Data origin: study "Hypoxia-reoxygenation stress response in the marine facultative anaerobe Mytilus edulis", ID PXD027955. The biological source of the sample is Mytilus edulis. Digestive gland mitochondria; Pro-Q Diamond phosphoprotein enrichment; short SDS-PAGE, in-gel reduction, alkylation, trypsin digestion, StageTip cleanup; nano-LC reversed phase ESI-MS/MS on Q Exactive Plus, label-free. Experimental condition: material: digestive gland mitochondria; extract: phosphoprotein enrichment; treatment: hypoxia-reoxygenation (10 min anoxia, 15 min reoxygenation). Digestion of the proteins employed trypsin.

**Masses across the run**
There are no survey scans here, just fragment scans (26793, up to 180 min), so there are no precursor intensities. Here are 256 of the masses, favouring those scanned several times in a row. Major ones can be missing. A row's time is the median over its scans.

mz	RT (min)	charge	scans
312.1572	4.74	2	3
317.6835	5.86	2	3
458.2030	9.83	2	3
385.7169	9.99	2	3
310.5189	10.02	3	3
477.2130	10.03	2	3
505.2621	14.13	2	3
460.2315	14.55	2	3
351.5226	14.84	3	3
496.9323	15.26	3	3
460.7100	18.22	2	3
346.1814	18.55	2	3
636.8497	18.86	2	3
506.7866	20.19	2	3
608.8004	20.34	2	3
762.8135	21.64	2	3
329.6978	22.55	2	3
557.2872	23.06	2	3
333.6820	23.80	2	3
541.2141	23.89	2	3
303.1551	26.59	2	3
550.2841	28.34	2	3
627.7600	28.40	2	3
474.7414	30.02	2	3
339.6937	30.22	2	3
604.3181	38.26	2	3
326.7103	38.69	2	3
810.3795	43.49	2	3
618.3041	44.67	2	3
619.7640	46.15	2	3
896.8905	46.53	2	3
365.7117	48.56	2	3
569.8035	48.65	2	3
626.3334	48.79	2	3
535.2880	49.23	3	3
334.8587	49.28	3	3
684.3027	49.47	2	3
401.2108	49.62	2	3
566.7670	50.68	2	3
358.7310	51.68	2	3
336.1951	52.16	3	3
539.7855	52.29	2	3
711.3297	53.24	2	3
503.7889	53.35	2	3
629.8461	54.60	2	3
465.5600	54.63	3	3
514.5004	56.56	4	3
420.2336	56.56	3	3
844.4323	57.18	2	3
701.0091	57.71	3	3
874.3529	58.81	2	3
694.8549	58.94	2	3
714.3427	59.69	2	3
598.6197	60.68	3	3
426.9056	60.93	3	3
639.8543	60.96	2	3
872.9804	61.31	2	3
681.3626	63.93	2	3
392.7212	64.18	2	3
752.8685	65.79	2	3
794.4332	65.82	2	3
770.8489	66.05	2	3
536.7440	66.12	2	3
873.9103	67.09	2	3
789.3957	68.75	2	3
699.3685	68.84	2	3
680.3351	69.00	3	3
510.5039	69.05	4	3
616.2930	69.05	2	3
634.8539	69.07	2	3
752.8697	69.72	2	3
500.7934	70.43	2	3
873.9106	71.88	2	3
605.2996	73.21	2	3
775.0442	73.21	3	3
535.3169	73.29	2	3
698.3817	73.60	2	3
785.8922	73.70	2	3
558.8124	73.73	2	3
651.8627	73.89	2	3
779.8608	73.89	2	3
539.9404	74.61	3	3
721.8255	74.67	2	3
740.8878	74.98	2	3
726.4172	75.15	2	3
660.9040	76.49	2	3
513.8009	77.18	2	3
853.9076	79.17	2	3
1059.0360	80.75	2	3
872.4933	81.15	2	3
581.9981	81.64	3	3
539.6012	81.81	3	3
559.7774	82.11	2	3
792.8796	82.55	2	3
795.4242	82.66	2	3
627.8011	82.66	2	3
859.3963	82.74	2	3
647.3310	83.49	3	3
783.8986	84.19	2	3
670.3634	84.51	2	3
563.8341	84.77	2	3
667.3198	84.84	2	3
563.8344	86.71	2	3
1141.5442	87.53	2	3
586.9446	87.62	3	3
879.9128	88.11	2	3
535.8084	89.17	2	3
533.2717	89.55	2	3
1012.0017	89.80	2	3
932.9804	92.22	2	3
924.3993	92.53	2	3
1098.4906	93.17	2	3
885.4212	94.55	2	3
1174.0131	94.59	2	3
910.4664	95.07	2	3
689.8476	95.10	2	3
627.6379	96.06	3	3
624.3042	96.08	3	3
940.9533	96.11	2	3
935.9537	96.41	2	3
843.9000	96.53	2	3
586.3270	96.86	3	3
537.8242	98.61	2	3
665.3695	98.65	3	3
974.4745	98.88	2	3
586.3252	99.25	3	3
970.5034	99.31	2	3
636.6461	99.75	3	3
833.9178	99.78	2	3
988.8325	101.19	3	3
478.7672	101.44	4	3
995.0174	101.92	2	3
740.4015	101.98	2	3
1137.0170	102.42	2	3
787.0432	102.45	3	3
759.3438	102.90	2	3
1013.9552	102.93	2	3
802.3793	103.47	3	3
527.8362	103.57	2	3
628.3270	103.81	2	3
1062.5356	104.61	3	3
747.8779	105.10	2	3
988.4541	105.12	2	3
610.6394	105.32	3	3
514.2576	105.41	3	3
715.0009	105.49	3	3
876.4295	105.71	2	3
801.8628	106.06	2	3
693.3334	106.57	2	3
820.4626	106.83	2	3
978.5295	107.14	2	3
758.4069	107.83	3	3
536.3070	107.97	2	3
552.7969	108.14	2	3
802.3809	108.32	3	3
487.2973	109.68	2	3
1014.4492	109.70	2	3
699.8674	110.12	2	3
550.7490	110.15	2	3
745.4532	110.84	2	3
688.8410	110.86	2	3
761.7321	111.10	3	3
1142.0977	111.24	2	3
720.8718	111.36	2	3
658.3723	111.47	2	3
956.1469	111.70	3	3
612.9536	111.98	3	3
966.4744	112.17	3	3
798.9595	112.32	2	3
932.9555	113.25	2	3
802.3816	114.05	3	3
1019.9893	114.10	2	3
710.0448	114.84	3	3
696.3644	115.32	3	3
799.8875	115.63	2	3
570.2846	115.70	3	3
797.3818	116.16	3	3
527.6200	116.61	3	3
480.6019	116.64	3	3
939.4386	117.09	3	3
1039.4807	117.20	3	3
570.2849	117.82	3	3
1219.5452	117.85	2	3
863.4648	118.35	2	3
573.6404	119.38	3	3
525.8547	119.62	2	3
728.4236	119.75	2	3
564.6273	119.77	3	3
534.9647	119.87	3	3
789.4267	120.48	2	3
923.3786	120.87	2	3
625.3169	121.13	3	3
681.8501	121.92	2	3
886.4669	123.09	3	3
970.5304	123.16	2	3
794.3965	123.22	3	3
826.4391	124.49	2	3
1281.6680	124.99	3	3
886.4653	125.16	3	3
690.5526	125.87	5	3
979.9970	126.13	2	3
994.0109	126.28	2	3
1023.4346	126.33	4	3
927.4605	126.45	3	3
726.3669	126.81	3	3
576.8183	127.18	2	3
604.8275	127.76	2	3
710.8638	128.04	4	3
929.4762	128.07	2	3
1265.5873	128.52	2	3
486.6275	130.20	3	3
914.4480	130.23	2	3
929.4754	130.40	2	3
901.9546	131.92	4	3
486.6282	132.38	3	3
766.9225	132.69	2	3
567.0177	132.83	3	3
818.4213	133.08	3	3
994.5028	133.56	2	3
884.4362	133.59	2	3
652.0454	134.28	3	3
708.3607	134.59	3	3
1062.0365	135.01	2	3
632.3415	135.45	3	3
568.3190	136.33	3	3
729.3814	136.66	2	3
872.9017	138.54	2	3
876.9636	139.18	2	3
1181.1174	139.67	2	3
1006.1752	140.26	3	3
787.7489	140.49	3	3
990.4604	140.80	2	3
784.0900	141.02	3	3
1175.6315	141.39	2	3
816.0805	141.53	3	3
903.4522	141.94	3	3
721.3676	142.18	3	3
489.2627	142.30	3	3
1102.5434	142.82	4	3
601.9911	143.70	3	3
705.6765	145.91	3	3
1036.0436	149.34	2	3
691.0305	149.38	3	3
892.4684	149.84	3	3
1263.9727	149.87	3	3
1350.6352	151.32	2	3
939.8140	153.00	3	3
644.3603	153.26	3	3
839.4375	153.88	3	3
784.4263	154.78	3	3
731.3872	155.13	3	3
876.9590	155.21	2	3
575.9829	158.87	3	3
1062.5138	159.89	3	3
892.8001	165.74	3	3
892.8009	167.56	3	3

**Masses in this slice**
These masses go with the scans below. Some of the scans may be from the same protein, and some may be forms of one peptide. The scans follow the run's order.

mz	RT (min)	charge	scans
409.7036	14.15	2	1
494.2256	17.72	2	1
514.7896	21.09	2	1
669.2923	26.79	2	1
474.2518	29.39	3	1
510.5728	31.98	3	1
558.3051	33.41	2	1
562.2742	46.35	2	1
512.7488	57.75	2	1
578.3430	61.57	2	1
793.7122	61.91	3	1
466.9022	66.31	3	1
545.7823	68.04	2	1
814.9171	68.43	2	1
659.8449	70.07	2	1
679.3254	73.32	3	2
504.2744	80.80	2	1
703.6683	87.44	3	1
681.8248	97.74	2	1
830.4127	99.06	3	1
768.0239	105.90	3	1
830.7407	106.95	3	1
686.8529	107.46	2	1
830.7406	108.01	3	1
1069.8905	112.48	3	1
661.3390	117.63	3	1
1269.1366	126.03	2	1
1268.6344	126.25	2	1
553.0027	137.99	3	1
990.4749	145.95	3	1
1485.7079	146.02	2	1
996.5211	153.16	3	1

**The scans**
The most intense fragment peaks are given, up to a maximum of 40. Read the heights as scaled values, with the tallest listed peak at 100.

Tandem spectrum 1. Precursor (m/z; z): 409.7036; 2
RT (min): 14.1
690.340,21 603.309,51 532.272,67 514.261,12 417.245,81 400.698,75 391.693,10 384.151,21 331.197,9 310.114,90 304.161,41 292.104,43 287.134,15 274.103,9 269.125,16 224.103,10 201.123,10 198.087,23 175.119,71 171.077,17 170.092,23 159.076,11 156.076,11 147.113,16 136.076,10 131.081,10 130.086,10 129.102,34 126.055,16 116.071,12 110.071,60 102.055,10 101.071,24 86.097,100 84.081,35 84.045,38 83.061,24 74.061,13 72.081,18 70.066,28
Likeliest peptide: QSADIER
P(correct): 0.99
Annotation: 84.045 immonium E-H2O, 86.097 immonium L/I, 101.071 a1, 102.055 immonium E, 131.081 internal-SA-CO, 159.076 internal-SA, 175.119 y1, 198.087 b2-H2O, 269.125 b3-H2O, 274.103 internal-SAD, 287.134 b3, 304.161 y2, 384.151 b4-H2O, 400.698 prec-H2O^2+, 417.245 y3, 514.261 y4-H2O, 532.272 y4, 603.309 y5, 690.340 y6

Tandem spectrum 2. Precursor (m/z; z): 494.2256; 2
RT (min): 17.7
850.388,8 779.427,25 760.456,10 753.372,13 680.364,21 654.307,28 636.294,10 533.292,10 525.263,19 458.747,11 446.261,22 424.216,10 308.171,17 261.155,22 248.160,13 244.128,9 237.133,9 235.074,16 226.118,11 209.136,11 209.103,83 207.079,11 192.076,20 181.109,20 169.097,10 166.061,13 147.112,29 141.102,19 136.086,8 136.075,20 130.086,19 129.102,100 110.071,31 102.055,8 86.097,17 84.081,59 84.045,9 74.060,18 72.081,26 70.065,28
Likeliest peptide: M[Oxidation]SVETYNK
P(correct): 0.99
Annotation: 72.081 immonium V, 74.060 immonium T, 84.045 immonium E-H2O, 84.081 immonium K-NH3, 102.055 immonium E, 129.102 y1-H2O, 130.086 y1-NH3, 136.075 immonium Y, 147.112 y1, 207.079 a2, 235.074 b2, 244.128 y2-NH3, 261.155 y2, 424.216 y3, 525.263 y4, 636.294 y5-H2O, 654.307 y5, 753.372 y6

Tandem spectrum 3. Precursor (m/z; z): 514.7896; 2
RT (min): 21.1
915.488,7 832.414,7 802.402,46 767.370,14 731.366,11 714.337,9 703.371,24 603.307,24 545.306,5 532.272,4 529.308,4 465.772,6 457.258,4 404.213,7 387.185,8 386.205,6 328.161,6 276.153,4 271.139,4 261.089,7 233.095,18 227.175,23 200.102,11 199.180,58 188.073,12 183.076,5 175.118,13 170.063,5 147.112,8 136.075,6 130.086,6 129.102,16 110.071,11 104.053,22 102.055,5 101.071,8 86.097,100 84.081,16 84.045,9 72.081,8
Likeliest peptide: LLAQAQQEK
P(correct): 0.99
Annotation: 84.045 immonium E-H2O, 84.081 immonium K-NH3, 86.097 immonium L/I, 101.071 immonium Q, 102.055 immonium E, 129.102 y1-H2O, 130.086 y1-NH3, 147.112 y1, 199.180 a2, 200.102 internal-AQ, 227.175 b2, 271.139 internal-AQA, 276.153 y2, 328.161 internal-QAQ, 386.205 y3-H2O, 387.185 y3-NH3, 404.213 y3, 532.272 y4, 603.307 y5, 714.337 y6-NH3, 731.366 y6, 802.402 y7, 915.488 y8

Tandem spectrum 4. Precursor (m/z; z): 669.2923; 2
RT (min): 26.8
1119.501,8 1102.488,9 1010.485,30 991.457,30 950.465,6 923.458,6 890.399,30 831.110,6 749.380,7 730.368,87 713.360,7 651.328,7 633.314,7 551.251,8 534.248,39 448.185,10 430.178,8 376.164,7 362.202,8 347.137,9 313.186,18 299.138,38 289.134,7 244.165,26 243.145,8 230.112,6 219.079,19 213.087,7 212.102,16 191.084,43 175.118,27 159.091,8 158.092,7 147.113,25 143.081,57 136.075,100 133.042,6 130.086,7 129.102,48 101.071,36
Likeliest peptide: SMQTC[Carbamidomethyl]PVGDNTK
P(correct): 0.99
Annotation: 101.071 immonium Q, 129.102 y1-H2O, 130.086 y1-NH3, 133.042 immonium C(cam), 147.113 y1, 191.084 a2, 212.102 internal-QT-H2O, 219.079 b2, 230.112 internal-QT, 347.137 b3, 362.202 y3, 430.178 b4-H2O, 448.185 b4, 534.248 y5, 551.251 y10-H2O^2+, 633.314 y6, 730.368 y7, 890.399 y8, 991.457 y9, 1102.488 y10-NH3, 1119.501 y10

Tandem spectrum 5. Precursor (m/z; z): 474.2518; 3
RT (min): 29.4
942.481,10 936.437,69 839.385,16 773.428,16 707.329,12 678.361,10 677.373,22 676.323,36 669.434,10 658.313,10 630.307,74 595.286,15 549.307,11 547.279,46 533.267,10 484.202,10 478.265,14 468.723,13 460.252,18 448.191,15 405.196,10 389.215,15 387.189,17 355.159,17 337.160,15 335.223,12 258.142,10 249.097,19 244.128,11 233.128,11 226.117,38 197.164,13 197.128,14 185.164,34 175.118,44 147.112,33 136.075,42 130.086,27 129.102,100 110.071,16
Likeliest peptide: KIDKPYESAVDR
P(correct): 0.99
Annotation: 136.075 immonium Y, 175.118 y1, 258.142 internal-SAV, 387.189 internal-ESAV, 389.215 y3, 460.252 y4, 468.723 y8^2+, 547.279 y5, 658.313 y6-H2O, 676.323 y6, 839.385 y7, 936.437 y8
Another precursor seems to contribute: LVQHAQIPQEEK, charge 3, m/z 473.92; its peaks: 147.112 y1, 405.196 y3, 630.307 y5, 677.373 b6, 942.481 y8

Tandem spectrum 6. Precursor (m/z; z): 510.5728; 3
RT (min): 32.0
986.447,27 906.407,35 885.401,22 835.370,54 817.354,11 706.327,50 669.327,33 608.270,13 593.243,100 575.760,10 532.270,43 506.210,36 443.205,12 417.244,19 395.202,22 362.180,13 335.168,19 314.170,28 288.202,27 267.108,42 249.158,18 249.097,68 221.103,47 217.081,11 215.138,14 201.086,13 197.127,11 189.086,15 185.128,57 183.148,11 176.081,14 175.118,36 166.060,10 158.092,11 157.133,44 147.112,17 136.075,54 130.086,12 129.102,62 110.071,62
Likeliest peptide: EHIYTSEHDELR picked at isotope +1
P(correct): 0.99
Annotation: 110.071 immonium H, 136.075 immonium Y, 158.092 y1-NH3, 175.118 y1, 189.086 internal-TS, 217.081 internal-SE, 249.097 b2-H2O, 267.108 b2, 288.202 y2, 335.168 y5^2+, 362.180 b3-H2O, 417.244 y3, 443.205 y7^2+, 532.270 y4, 669.327 y5, 885.401 y7, 986.447 y8

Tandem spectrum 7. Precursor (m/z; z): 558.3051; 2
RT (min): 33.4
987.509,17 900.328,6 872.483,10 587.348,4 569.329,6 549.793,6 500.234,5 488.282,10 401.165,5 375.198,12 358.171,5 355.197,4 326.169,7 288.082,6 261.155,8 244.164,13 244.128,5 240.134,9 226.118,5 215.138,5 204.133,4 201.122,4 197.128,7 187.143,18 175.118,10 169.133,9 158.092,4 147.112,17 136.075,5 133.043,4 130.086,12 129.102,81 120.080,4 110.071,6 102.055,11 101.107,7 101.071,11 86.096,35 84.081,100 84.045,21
Likeliest peptide: KN[Deamidated]GDLVINGGK
P(correct): 0.99
Annotation: 84.081 immonium K-NH3, 86.096 immonium L/I, 101.107 a1, 129.102 y1-H2O, 130.086 y1-NH3, 147.112 y1, 204.133 y2, 226.118 b2-H2O, 244.128 b2, 261.155 y3, 288.082 internal-N[Deamidated]GD, 358.171 y4-NH3, 375.198 y4, 401.165 internal-N[Deamidated]GDL, 488.282 y5, 549.793 prec-NH3^2+, 587.348 y6, 872.483 y9, 987.509 y10

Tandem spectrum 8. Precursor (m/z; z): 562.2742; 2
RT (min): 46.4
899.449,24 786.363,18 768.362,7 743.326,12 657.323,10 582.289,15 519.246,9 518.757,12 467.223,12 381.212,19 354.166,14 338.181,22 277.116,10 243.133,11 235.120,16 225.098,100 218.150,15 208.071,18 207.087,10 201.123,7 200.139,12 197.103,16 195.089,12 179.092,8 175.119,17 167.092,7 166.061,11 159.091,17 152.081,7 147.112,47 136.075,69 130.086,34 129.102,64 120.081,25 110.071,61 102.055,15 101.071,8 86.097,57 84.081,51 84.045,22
Likeliest peptide: SHIEFEYAK
P(correct): 0.99
Annotation: 84.045 immonium E-H2O, 84.081 immonium K-NH3, 86.097 immonium L/I, 102.055 immonium E, 110.071 immonium H, 120.081 immonium F, 129.102 y1-H2O, 130.086 y1-NH3, 136.075 immonium Y, 147.112 y1, 197.103 a2, 200.139 y2-H2O, 201.123 y2-NH3, 207.087 b2-H2O, 218.150 y2, 225.098 b2, 243.133 internal-IE, 277.116 internal-EF, 338.181 b3, 381.212 y3, 467.223 b4, 518.757 y8^2+, 519.246 internal-IEFE, 657.323 y5, 786.363 y6, 899.449 y7

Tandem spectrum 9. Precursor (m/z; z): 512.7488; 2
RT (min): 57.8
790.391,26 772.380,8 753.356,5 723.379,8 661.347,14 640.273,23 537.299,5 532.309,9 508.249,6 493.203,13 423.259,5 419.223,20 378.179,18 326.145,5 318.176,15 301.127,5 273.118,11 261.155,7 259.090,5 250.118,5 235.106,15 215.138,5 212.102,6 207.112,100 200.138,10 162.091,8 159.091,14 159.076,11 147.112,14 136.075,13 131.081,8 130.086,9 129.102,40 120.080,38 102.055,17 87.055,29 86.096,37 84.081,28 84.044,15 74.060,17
Likeliest peptide: SFEELTGNK
P(correct): 0.99
Annotation: 74.060 immonium T, 84.044 immonium E-H2O, 84.081 immonium K-NH3, 86.096 immonium L/I, 87.055 immonium N, 102.055 immonium E, 120.080 immonium F, 129.102 y1-H2O, 130.086 y1-NH3, 131.081 internal-TG-CO, 147.112 y1, 159.076 internal-TG, 207.112 a2, 215.138 internal-LT, 235.106 b2, 259.090 internal-EE, 261.155 y2, 273.118 internal-TGN, 318.176 y3, 419.223 y4, 532.309 y5, 661.347 y6, 772.380 y7-H2O, 790.391 y7

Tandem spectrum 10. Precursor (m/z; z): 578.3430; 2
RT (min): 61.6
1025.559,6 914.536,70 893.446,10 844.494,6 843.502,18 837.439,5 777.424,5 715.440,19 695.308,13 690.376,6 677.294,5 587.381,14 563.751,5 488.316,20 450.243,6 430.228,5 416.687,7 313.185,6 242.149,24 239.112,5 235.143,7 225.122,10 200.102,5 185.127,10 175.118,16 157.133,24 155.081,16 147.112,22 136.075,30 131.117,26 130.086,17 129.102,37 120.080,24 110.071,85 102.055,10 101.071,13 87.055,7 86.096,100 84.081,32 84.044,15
Likeliest peptide: LQAQQVSILR
P(correct): 0.99
Annotation: 84.044 immonium Q-NH3, 86.096 immonium L/I, 101.071 immonium Q, 175.118 y1, 225.122 b2-NH3, 242.149 b2, 313.185 b3, 488.316 y4, 587.381 y5, 715.440 y6, 843.502 y7, 914.536 y8, 1025.559 y9-NH3

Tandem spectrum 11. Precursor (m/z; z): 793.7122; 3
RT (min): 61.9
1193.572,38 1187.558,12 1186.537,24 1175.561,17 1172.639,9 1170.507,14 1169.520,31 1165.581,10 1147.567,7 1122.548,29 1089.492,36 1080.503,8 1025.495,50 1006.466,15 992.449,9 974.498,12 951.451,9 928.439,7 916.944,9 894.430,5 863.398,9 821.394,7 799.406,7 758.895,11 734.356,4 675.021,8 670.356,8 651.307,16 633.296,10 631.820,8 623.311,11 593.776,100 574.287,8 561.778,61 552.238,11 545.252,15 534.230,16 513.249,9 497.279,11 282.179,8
Likeliest peptide: ELGHDVKDEGLPPEEAAQM[Oxidation]AAR
P(correct): 0.90
Annotation: 513.249 y10-CH4SO^2+, 534.230 b5-H2O, 545.252 y10^2+, 552.238 b5, 561.778 y11-CH4SO^2+, 593.776 y11^2+, 623.311 a6, 633.296 b6-H2O, 651.307 b6, 670.356 y7-CH4SO, 734.356 y7, 799.406 y8-CH4SO, 863.398 y8, 894.430 b8, 928.439 y9-CH4SO, 992.449 y9, 1025.495 y10-CH4SO, 1089.492 y10, 1122.548 y11-CH4SO, 1165.581 a11, 1169.520 y11-NH3, 1175.561 b11-H2O, 1186.537 y11, 1193.572 b11

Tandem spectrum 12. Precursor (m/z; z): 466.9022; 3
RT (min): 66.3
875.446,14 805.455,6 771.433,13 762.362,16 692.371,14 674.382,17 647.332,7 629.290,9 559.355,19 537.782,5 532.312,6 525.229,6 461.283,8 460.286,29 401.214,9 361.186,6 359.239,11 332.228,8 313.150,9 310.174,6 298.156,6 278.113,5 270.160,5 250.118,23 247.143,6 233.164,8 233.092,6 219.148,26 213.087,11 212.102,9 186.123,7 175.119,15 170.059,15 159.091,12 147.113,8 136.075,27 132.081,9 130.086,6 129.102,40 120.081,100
Likeliest peptide: FVNYLDDAEGKK
P(correct): 0.99
Annotation: 120.081 immonium F, 129.102 y1-H2O, 130.086 y1-NH3, 136.075 immonium Y, 147.113 y1, 186.123 internal-GK, 219.148 a2, 247.143 b2, 250.118 internal-NY-CO, 278.113 internal-NY, 332.228 y3, 361.186 b3, 532.312 y5, 647.332 y6, 762.362 y7, 875.446 y8
Another precursor seems to contribute: WKPNTPDVTALR, charge 3, m/z 466.59; its peaks: 175.119 y1, 359.239 y3, 460.286 y4, 559.355 y5, 674.382 y6, 771.433 y7

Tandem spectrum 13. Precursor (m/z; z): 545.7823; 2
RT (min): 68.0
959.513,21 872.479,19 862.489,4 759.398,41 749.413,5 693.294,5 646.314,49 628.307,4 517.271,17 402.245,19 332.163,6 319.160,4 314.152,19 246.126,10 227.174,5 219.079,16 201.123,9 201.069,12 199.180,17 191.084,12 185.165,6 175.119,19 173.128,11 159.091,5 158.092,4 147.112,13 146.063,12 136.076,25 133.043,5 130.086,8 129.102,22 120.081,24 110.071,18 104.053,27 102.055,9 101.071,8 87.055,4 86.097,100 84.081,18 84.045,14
Likeliest peptide: MSLIEDQVR
P(correct): 0.99
Annotation: 84.045 immonium E-H2O, 86.097 immonium L/I, 101.071 immonium Q, 102.055 immonium E, 104.053 immonium M, 158.092 y1-NH3, 173.128 internal-SL-CO, 175.119 y1, 191.084 a2, 199.180 internal-LI-CO, 201.069 b2-H2O, 201.123 internal-SL, 219.079 b2, 227.174 internal-LI, 314.152 b3-H2O, 332.163 b3, 402.245 y3, 517.271 y4, 628.307 y5-H2O, 646.314 y5, 759.398 y6, 872.479 y7, 959.513 y8

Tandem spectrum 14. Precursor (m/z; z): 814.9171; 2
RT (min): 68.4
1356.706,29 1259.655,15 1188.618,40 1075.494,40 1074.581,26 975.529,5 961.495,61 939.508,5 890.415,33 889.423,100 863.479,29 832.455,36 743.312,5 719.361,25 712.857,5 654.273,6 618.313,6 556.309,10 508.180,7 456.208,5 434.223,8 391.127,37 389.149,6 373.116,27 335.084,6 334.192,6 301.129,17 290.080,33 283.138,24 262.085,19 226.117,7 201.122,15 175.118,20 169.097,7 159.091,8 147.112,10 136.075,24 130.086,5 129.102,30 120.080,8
Likeliest peptide: ASNPANIELTQEVSR
P(correct): 0.99
Annotation: 175.118 y1, 283.138 internal-NPA, 618.313 y5, 719.361 y6, 832.455 y7, 961.495 y8, 1074.581 y9, 1188.618 y10, 1259.655 y11, 1356.706 y12

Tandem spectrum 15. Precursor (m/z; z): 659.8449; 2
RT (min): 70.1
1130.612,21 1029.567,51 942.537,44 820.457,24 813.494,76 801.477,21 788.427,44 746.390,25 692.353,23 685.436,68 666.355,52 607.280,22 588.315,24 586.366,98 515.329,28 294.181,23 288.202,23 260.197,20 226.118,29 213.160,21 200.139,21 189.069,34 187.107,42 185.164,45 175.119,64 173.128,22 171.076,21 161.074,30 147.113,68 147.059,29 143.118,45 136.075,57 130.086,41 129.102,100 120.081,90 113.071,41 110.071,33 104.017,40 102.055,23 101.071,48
Likeliest peptide: GMTSEQVAQVLR
P(correct): 0.99
Annotation: 101.071 immonium Q, 102.055 immonium E, 161.074 a2, 175.119 y1, 189.069 b2, 288.202 y2, 515.329 y4, 586.366 y5, 685.436 y6, 813.494 y7, 942.537 y8, 1029.567 y9, 1130.612 y10

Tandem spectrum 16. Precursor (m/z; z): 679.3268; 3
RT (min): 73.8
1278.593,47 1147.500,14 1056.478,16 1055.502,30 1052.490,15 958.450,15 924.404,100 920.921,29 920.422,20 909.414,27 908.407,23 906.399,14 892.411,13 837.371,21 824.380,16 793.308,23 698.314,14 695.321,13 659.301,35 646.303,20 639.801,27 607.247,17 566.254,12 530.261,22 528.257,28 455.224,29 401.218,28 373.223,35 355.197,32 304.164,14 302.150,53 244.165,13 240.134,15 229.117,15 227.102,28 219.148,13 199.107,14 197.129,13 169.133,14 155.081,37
Likeliest peptide: VPGFVEEPEKPEDQHGEL
P(correct): 0.90
Annotation: 169.133 a2, 197.129 b2, 302.150 internal-PGF, 304.164 internal-GFV, 355.197 internal-PEK, 373.223 a4, 401.218 b4, 455.224 y4, 530.261 internal-PGFVE, 566.254 y5-NH3, 607.247 internal-PEDQH, 639.801 y11^2+, 646.303 y17^3+, 659.301 internal-PGFVEE, 695.321 y12-H2O^2+, 698.314 y6, 906.399 y8-H2O, 920.422 y16^2+, 920.921 y16^2+ 13C, 924.404 y8, 1052.490 y9, 1278.593 y11

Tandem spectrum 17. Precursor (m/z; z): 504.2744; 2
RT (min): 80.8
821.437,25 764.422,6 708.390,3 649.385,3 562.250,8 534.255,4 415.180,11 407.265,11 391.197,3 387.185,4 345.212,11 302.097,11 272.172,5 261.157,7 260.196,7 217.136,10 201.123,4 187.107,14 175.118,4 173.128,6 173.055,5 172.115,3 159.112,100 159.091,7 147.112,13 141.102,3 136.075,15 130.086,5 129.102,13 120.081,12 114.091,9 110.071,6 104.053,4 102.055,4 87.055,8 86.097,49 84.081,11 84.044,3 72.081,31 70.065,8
Likeliest peptide: SVGDEIFIK
P(correct): 0.99
Annotation: 72.081 immonium V, 84.044 immonium E-H2O, 84.081 immonium K-NH3, 86.097 immonium L/I, 102.055 immonium E, 120.081 immonium F, 129.102 y1-H2O, 130.086 y1-NH3, 147.112 y1, 159.112 a2, 173.055 internal-GD, 187.107 b2, 260.196 y2, 261.157 internal-IF, 302.097 internal-GDE, 407.265 y3, 415.180 internal-GDEI, 649.385 y5, 764.422 y6, 821.437 y7

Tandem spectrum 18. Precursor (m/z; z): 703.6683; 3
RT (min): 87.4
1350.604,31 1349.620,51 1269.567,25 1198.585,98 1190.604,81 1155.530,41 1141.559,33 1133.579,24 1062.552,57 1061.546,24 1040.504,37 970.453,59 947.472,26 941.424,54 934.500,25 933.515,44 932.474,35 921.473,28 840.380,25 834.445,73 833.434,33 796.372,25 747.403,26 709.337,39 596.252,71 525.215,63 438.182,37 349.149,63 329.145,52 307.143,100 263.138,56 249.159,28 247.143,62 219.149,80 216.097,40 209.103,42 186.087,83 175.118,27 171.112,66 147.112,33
Likeliest peptide: AVGQYIQGHDVTMLASMC[Carbamidomethyl]K
P(correct): 0.99
Annotation: 147.112 y1, 171.112 b2, 307.143 y2, 349.149 internal-GQY, 438.182 y3, 525.215 y4, 596.252 y5, 709.337 y6, 840.380 y7, 941.424 y8

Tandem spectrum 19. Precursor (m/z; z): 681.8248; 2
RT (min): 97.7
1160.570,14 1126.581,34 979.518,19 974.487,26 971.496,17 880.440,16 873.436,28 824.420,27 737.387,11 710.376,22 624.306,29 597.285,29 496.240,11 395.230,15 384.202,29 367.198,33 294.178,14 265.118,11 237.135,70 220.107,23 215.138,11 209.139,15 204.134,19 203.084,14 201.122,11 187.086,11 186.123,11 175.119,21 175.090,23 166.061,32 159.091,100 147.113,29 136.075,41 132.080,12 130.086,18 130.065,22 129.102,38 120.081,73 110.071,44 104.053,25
Likeliest peptide: MAWTYITEYGK
P(correct): 0.99
Annotation: 104.053 immonium M, 129.102 y1-H2O, 130.086 y1-NH3, 136.075 immonium Y, 147.113 y1, 159.091 immonium W, 175.090 a2, 186.123 y2-H2O, 203.084 b2, 204.134 y2, 215.138 internal-IT, 265.118 internal-TY, 367.198 y3, 496.240 y4, 597.285 y5, 710.376 y6, 873.436 y7, 974.487 y8, 1160.570 y9

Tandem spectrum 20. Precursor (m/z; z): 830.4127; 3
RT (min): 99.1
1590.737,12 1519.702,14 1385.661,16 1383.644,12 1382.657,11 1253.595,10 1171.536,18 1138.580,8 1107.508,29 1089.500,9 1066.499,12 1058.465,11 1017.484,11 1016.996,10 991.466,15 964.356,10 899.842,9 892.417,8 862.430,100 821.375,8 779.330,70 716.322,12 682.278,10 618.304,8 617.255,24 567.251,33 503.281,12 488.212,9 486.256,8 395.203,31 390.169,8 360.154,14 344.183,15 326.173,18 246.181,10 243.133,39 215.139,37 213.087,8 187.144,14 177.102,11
Likeliest peptide: IETLNGTAVAHEDYIPFDQEVK
P(correct): 0.99
Annotation: 215.139 a2, 243.133 b2, 246.181 y2, 326.173 b3-H2O, 344.183 b3, 360.154 internal-PFD, 486.256 y4-NH3, 488.212 internal-PFDQ, 503.281 y4, 617.255 internal-PFDQE, 618.304 y5, 716.322 internal-PFDQEV, 862.430 y7, 1016.996 y18^2+, 1138.580 y9, 1253.595 y10, 1382.657 y11, 1519.702 y12, 1590.737 y13

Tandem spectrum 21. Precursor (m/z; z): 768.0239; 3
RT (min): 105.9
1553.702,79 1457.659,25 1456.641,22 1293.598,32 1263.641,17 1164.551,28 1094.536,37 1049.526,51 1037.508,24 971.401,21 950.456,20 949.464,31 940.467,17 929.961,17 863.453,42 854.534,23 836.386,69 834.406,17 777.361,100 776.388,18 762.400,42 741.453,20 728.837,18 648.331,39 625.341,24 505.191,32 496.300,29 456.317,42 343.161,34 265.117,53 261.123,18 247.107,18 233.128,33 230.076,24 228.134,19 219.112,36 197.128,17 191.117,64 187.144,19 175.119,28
Likeliest peptide: AFEDATLPYEDWTHEAHLR picked at isotope +1
P(correct): 0.99
Annotation: 175.119 y1, 191.117 a2, 219.112 b2, 233.128 internal-PY-CO, 261.123 internal-PY, 496.300 y4, 505.191 internal-PYED, 625.341 y5, 728.837 y11^2+, 762.400 y6, 777.361 y12^2+, 863.453 y7, 1049.526 y8, 1164.551 y9, 1293.598 y10, 1456.641 y11, 1553.702 y12

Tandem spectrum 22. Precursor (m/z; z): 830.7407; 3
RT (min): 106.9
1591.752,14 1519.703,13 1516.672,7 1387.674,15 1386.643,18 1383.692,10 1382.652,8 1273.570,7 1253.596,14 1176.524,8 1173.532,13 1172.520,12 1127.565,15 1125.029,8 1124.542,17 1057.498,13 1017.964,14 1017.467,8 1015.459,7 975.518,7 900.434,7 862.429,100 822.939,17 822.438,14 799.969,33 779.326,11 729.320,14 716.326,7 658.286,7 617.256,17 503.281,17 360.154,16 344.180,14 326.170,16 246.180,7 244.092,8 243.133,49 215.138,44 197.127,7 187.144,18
Compared with scan 20, this peptide measures about 0.98 Da heavier. The peaks in common include that scan's b2, b3, y2, y4, y7, y10, y11 and y12. Shifted by that mass, divided by the ion's charge: scan 20's y18^2+ to 1017.467.
Likeliest peptide: IETLN[Deamidated]GTAVAHEDYIPFDQEVK
P(correct): 0.90
Annotation: 215.138 a2, 243.133 b2, 244.092 internal-DQ, 246.180 y2, 326.170 b3-H2O, 344.180 b3, 360.154 internal-PFD, 503.281 y4, 617.256 internal-PFDQE, 716.326 internal-PFDQEV, 862.429 y7, 975.518 y8, 1017.467 y18^2+, 1017.964 y18^2+ 13C, 1124.542 y20^2+, 1253.596 y10, 1382.652 y11, 1519.703 y12

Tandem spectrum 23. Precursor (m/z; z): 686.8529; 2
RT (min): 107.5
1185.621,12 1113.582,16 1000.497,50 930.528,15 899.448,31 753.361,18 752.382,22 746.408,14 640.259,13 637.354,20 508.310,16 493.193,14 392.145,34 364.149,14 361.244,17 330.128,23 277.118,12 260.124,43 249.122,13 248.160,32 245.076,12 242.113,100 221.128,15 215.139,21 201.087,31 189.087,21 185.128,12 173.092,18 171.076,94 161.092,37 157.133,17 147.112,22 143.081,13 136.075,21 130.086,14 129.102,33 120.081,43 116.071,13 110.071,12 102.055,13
Likeliest peptide: TSALTFDEFITK
P(correct): 0.99
Annotation: 102.055 immonium E, 120.081 immonium F, 129.102 y1-H2O, 130.086 y1-NH3, 147.112 y1, 157.133 internal-AL-CO, 161.092 a2, 171.076 b2-H2O, 185.128 internal-AL, 189.087 b2, 215.139 internal-LT, 221.128 internal-TF-CO, 242.113 b3-H2O, 245.076 internal-DE, 248.160 y2, 249.122 internal-TF, 260.124 b3, 277.118 internal-EF, 361.244 y3, 364.149 internal-TFD, 392.145 internal-FDE, 493.193 internal-TFDE, 508.310 y4, 637.354 y5, 752.382 y6, 899.448 y7, 1000.497 y8, 1113.582 y9

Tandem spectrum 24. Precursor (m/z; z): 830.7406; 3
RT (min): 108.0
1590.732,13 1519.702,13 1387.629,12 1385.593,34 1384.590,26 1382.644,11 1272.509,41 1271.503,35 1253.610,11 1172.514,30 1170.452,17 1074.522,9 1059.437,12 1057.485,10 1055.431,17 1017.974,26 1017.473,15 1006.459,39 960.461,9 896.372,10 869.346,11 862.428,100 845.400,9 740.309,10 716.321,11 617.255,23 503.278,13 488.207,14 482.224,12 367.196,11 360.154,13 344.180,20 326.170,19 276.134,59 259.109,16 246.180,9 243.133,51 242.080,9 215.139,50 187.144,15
Same precursor as scan 22. Recurring here: scan 22's b3, y2, y4, y7, y10, y11, y12 and y18^2+.
Likeliest peptide: IETLN[Deamidated]GTAVAHEDYIPFDQEVK
P(correct): 0.70
Annotation: 215.139 a2, 243.133 b2, 246.180 y2, 326.170 b3-H2O, 344.180 b3, 360.154 internal-PFD, 503.278 y4, 617.255 internal-PFDQE, 716.321 internal-PFDQEV, 845.400 y14^2+, 862.428 y7, 1017.473 y18^2+, 1017.974 y18^2+ 13C, 1253.610 y10, 1382.644 y11, 1519.702 y12, 1590.732 y13

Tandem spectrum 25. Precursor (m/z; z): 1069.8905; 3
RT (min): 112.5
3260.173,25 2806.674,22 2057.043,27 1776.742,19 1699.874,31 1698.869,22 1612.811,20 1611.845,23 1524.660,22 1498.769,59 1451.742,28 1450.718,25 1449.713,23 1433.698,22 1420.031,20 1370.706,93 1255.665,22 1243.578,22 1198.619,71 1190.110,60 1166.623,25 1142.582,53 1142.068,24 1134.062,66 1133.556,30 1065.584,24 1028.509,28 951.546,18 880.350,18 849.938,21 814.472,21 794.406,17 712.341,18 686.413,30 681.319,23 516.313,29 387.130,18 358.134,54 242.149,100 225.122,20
Likeliest peptide: IQVNDQIIQVDNQSLQGFTNHQAVEVLR picked at isotope +1
P(correct): 0.95
Annotation: 225.122 b2-NH3, 242.149 b2, 358.134 internal-NDQ, 516.313 y4, 681.319 b6-NH3, 686.413 y6, 794.406 b7-NH3, 814.472 y7, 849.938 y15^2+, 951.546 y8, 1028.509 y18^2+, 1065.584 y9, 1133.556 y20-NH3^2+, 1134.062 y20-NH3^2+ 13C, 1142.068 y20^2+, 1166.623 y10, 1190.110 y21-NH3^2+, 1198.619 y21^2+, 1370.706 y12, 1433.698 y25^2+, 1451.742 b26-NH3^2+, 1498.769 y13, 1611.845 y14, 1698.869 y15, 1699.874 y15 13C

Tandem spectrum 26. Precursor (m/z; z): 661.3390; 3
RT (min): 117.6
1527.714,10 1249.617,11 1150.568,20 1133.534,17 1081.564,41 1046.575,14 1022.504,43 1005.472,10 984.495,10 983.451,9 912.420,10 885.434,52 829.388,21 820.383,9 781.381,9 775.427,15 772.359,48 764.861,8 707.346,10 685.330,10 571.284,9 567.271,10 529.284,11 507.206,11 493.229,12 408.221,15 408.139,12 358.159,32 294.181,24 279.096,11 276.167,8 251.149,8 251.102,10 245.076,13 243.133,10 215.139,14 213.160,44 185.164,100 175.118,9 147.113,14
Likeliest peptide: IVIEDYVQHLSNYNFK
P(correct): 0.99
Annotation: 147.113 y1, 185.164 a2, 213.160 b2, 215.139 internal-IE-CO, 243.133 internal-IE, 245.076 internal-ED, 251.102 internal-DY-CO, 251.149 internal-HL, 279.096 internal-DY, 294.181 y2, 358.159 internal-IED, 408.139 internal-EDY, 408.221 y3, 507.206 internal-EDYV, 567.271 y9-NH3^2+, 571.284 y4, 685.330 y5, 772.359 y6, 885.434 y7, 1005.472 y8-NH3, 1022.504 y8, 1133.534 y9-NH3, 1150.568 y9, 1249.617 y10, 1527.714 y12

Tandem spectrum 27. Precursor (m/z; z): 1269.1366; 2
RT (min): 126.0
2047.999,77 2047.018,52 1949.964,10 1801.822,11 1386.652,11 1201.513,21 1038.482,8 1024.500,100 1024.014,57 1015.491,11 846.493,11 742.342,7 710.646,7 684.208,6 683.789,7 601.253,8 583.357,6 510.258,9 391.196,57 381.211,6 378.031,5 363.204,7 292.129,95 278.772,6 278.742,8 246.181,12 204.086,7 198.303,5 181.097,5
Likeliest peptide: YQVVPPSVETMTNEDLATLSDVK picked at isotope +1
P(correct): 0.85
Annotation: 246.181 y2, 292.129 b2, 363.204 a3, 381.211 internal-VPPS, 391.196 b3, 510.258 internal-PPSVE, 846.493 y8, 1015.491 y19-NH3^2+, 1024.014 y19^2+, 1949.964 y18, 2047.018 y19

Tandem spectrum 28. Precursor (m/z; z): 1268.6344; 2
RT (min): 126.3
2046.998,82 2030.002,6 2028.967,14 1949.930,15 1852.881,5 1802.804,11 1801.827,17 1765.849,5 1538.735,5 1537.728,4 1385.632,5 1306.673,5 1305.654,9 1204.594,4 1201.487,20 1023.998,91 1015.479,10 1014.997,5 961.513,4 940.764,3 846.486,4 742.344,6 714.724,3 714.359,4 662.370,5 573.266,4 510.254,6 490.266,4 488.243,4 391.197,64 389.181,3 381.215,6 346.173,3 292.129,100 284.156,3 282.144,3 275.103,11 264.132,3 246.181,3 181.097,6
Likeliest peptide: YQVVPPSVETMTNEDLATLSDVK
P(correct): 0.99
Annotation: 246.181 y2, 264.132 a2, 275.103 b2-NH3, 282.144 internal-PPS, 292.129 b2, 381.215 internal-VPPS, 391.197 b3, 490.266 b4, 510.254 internal-PPSVE, 662.370 y6, 846.486 y8, 961.513 y9, 1014.997 y19-H2O^2+, 1015.479 y19-NH3^2+, 1023.998 y19^2+, 1204.594 y11, 1305.654 y12, 1537.728 y14, 1538.735 y14 13C, 1765.849 y16, 1852.881 y17, 1949.930 y18, 2028.967 y19-H2O, 2046.998 y19

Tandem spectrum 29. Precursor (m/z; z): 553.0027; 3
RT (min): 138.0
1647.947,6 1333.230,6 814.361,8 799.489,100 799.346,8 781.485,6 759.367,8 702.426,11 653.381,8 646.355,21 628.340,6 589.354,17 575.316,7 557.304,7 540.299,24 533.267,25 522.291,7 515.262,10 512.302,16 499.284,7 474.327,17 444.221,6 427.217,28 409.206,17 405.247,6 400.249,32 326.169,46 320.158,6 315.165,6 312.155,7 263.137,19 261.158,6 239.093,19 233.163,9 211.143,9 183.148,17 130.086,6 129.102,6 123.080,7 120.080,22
Likeliest peptide: IFATAAALVPLDTLIK
P(correct): 0.90
Annotation: 120.080 immonium F, 129.102 y1-H2O, 130.086 y1-NH3, 183.148 internal-PL-CO, 211.143 internal-PL, 233.163 a2, 261.158 b2, 315.165 internal-ATAA, 320.158 internal-FAT, 326.169 internal-PLD, 400.249 y7^2+, 427.217 internal-PLDT, 474.327 y4, 540.299 internal-PLDTL, 557.304 b6-H2O, 575.316 b6, 589.354 y5, 628.340 b7-H2O, 646.355 b7, 653.381 internal-PLDTLI, 781.485 y7-H2O, 799.489 y7

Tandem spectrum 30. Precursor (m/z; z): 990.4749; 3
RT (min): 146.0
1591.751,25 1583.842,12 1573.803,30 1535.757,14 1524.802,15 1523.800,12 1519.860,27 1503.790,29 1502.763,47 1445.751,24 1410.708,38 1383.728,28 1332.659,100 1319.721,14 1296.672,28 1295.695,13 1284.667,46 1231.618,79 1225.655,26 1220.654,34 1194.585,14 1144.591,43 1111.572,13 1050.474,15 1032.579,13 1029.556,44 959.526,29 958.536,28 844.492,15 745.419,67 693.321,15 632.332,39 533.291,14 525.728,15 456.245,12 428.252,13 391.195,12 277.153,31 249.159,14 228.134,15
Likeliest peptide: IYNLNDDMAC[Carbamidomethyl]SVAGITSDANVLTNELR
P(correct): 0.99
Annotation: 228.134 internal-NL, 249.159 a2, 277.153 b2, 391.195 b3, 632.332 y5, 745.419 y6, 844.492 y7, 958.536 y8, 1029.556 y9, 1050.474 b9, 1144.591 y10, 1231.618 y11, 1332.659 y12, 1445.751 y13, 1502.763 y14, 1573.803 y15

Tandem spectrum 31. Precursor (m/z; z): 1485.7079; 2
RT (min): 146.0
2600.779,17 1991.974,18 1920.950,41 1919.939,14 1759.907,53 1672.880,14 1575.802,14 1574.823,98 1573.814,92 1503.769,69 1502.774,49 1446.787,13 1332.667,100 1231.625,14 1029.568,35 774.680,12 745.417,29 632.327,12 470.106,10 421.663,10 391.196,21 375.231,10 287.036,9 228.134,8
Likeliest peptide: IYNLNDDMAC[Carbamidomethyl]SVAGITSDANVLTNELR picked at isotope +1
P(correct): 0.85
Annotation: 228.134 internal-NL, 391.196 b3, 632.327 y5, 745.417 y6, 1029.568 y9, 1231.625 y11, 1332.667 y12, 1502.774 y14, 1503.769 y14 13C, 1573.814 y15, 1574.823 y15 13C, 1672.880 y16, 1759.907 y17, 1919.939 y18, 1920.950 y18 13C

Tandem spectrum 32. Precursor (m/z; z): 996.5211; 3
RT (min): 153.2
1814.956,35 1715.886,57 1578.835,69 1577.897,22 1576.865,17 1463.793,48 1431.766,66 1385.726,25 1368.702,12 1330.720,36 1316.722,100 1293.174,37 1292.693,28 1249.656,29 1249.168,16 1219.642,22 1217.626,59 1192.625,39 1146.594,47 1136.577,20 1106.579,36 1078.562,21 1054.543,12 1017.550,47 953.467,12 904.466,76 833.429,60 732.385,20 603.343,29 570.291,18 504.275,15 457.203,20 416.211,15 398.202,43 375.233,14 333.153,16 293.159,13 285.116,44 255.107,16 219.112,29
Likeliest peptide: AFGQSILDNQVVHFTLAELATEVESLR
P(correct): 0.99
Annotation: 219.112 b2, 333.153 internal-FGQ, 375.233 y3, 457.203 internal-DNQV, 504.275 y4, 603.343 y5, 732.385 y6, 833.429 y7, 904.466 y8, 1017.550 y9, 1078.562 y19^2+, 1146.594 y10, 1192.625 y21^2+, 1217.626 y11, 1249.168 y22^2+, 1292.693 y23^2+, 1330.720 y12, 1431.766 y13, 1578.835 y14, 1715.886 y15, 1814.956 y16

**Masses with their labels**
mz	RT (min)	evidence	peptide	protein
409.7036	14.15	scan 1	QSADIER	FNBP1 (A0A8S3R946)
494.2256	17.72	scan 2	M[Oxidation]SVETYNK	Calcium uniporter protein (A0A8S3TRA9)
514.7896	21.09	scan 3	LLAQAQQEK	Pleckstrin homology-like domain family B member 1,Pleckstrin homology-like domain family B member 3,Pleckstrin homology-like domain family B member 2 (A0A8S3TMA2)
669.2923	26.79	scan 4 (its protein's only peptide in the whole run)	SMQTC[Carbamidomethyl]PVGDNTK	LAPTM (A0A8S3U591) (rests on one peptide)
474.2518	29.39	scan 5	KIDKPYESAVDR	Flavin reductase like domain-containing protein (A0A8S3SWM5)
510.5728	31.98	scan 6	EHIYTSEHDELR picked at isotope +1	AtuD (A0A8S3Q7W6)
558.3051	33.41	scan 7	KN[Deamidated]GDLVINGGK	AtuD (A0A8S3Q7W6)
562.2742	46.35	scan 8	SHIEFEYAK	FNBP1 (A0A8S3R946)
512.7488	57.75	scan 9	SFEELTGNK	prostaglandin-endoperoxide synthase (A0A8S3Q8R8)
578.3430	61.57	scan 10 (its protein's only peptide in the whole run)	LQAQQVSILR	TMEM33 (A0A8S3UWX8) (rests on one peptide)
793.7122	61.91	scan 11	ELGHDVKDEGLPPEEAAQM[Oxidation]AAR	SLC8A (A0A8S3U1S0)
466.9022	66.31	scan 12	FVNYLDDAEGKK	FNBP1 (A0A8S3R946)
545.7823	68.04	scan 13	MSLIEDQVR	Pleckstrin homology-like domain family B member 1,Pleckstrin homology-like domain family B member 3,Pleckstrin homology-like domain family B member 2 (A0A8S3TMA2)
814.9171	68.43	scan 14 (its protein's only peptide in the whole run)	ASNPANIELTQEVSR	non-specific serine/threonine protein kinase (A0A8S3PSU3) (rests on one peptide)
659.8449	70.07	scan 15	GMTSEQVAQVLR	MPDZ (A0A8S3QUQ3)
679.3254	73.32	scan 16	VPGFVEEPEKPEDQHGEL	prostaglandin-endoperoxide synthase (A0A8S3Q8R8)
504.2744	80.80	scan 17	SVGDEIFIK	Flavin reductase like domain-containing protein (A0A8S3SWM5)
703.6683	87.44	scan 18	AVGQYIQGHDVTMLASMC[Carbamidomethyl]K	AtuD (A0A8S3Q7W6)
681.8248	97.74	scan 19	MAWTYITEYGK	Flavin reductase like domain-containing protein (A0A8S3SWM5)
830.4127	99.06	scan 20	IETLNGTAVAHEDYIPFDQEVK	SLC8A (A0A8S3U1S0)
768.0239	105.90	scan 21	AFEDATLPYEDWTHEAHLR picked at isotope +1	Flavin reductase like domain-containing protein (A0A8S3SWM5)
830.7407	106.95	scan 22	IETLN[Deamidated]GTAVAHEDYIPFDQEVK	SLC8A (A0A8S3U1S0)
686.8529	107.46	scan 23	TSALTFDEFITK	Flavin reductase like domain-containing protein (A0A8S3SWM5)
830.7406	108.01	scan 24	IETLN[Deamidated]GTAVAHEDYIPFDQEVK (uncertain)	SLC8A (A0A8S3U1S0), if the peptide is right
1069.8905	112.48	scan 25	IQVNDQIIQVDNQSLQGFTNHQAVEVLR picked at isotope +1	MPDZ (A0A8S3QUQ3)
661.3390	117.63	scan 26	IVIEDYVQHLSNYNFK	prostaglandin-endoperoxide synthase (A0A8S3Q8R8)
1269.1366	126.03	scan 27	YQVVPPSVETMTNEDLATLSDVK picked at isotope +1	Calcium uniporter protein (A0A8S3TRA9)
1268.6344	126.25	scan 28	YQVVPPSVETMTNEDLATLSDVK	Calcium uniporter protein (A0A8S3TRA9)
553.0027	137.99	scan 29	IFATAAALVPLDTLIK	AtuD (A0A8S3Q7W6)
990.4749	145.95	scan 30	IYNLNDDMAC[Carbamidomethyl]SVAGITSDANVLTNELR	Proteasome subunit alpha type (A0A8S3QEN5)
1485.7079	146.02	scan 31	IYNLNDDMAC[Carbamidomethyl]SVAGITSDANVLTNELR picked at isotope +1	Proteasome subunit alpha type (A0A8S3QEN5)
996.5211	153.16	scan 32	AFGQSILDNQVVHFTLAELATEVESLR	AtuD (A0A8S3Q7W6)

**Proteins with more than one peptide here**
- Scans 1, 8 and 12: 3 peptides of FNBP1 (MEDL_18823, A0A8S3R946). These scans cover residues 36-44, 232-238 and 418-429 of its 572 residues.
- Scans 2, 27 and 28: 2 peptides of Calcium uniporter protein (MEDL_48764, A0A8S3TRA9). These scans cover residues 32-54 and 186-193 of its 227 residues.
- Scans 3 and 13: 2 peptides of Pleckstrin homology-like domain family B member 1,Pleckstrin homology-like domain family B member 3,Pleckstrin homology-like domain family B member 2 (MEDL_45466, A0A8S3TMA2). These scans cover residues 333-350 of its 544 residues.
- Scans 5, 17, 19, 21 and 23: 5 peptides of Flavin reductase like domain-containing protein (MEDL_34608, A0A8S3SWM5). These scans cover residues 107-118, 277-315 and 360-371 of its 409 residues.
- Scans 6, 7, 18, 29 and 32: 5 peptides of AtuD (MEDL_7309, A0A8S3Q7W6). These scans cover residues 36-47, 180-190, 280-295, 306-332 and 338-356 of its 423 residues.
- Scans 9, 16 and 26: 3 peptides of prostaglandin-endoperoxide synthase (MEDL_6265, A0A8S3Q8R8). These scans cover residues 329-344, 462-470 and 568-585 of its 585 residues.
- Scans 11, 20 and 22: 2 peptides of SLC8A (MEDL_51639, A0A8S3U1S0). These scans cover residues 223-244 and 347-368 of its 762 residues. Scan 24 may belong here too.
- Scans 15 and 25: 2 peptides of MPDZ (MEDL_13354, A0A8S3QUQ3). These scans cover residues 331-342 and 485-512 of its 1464 residues.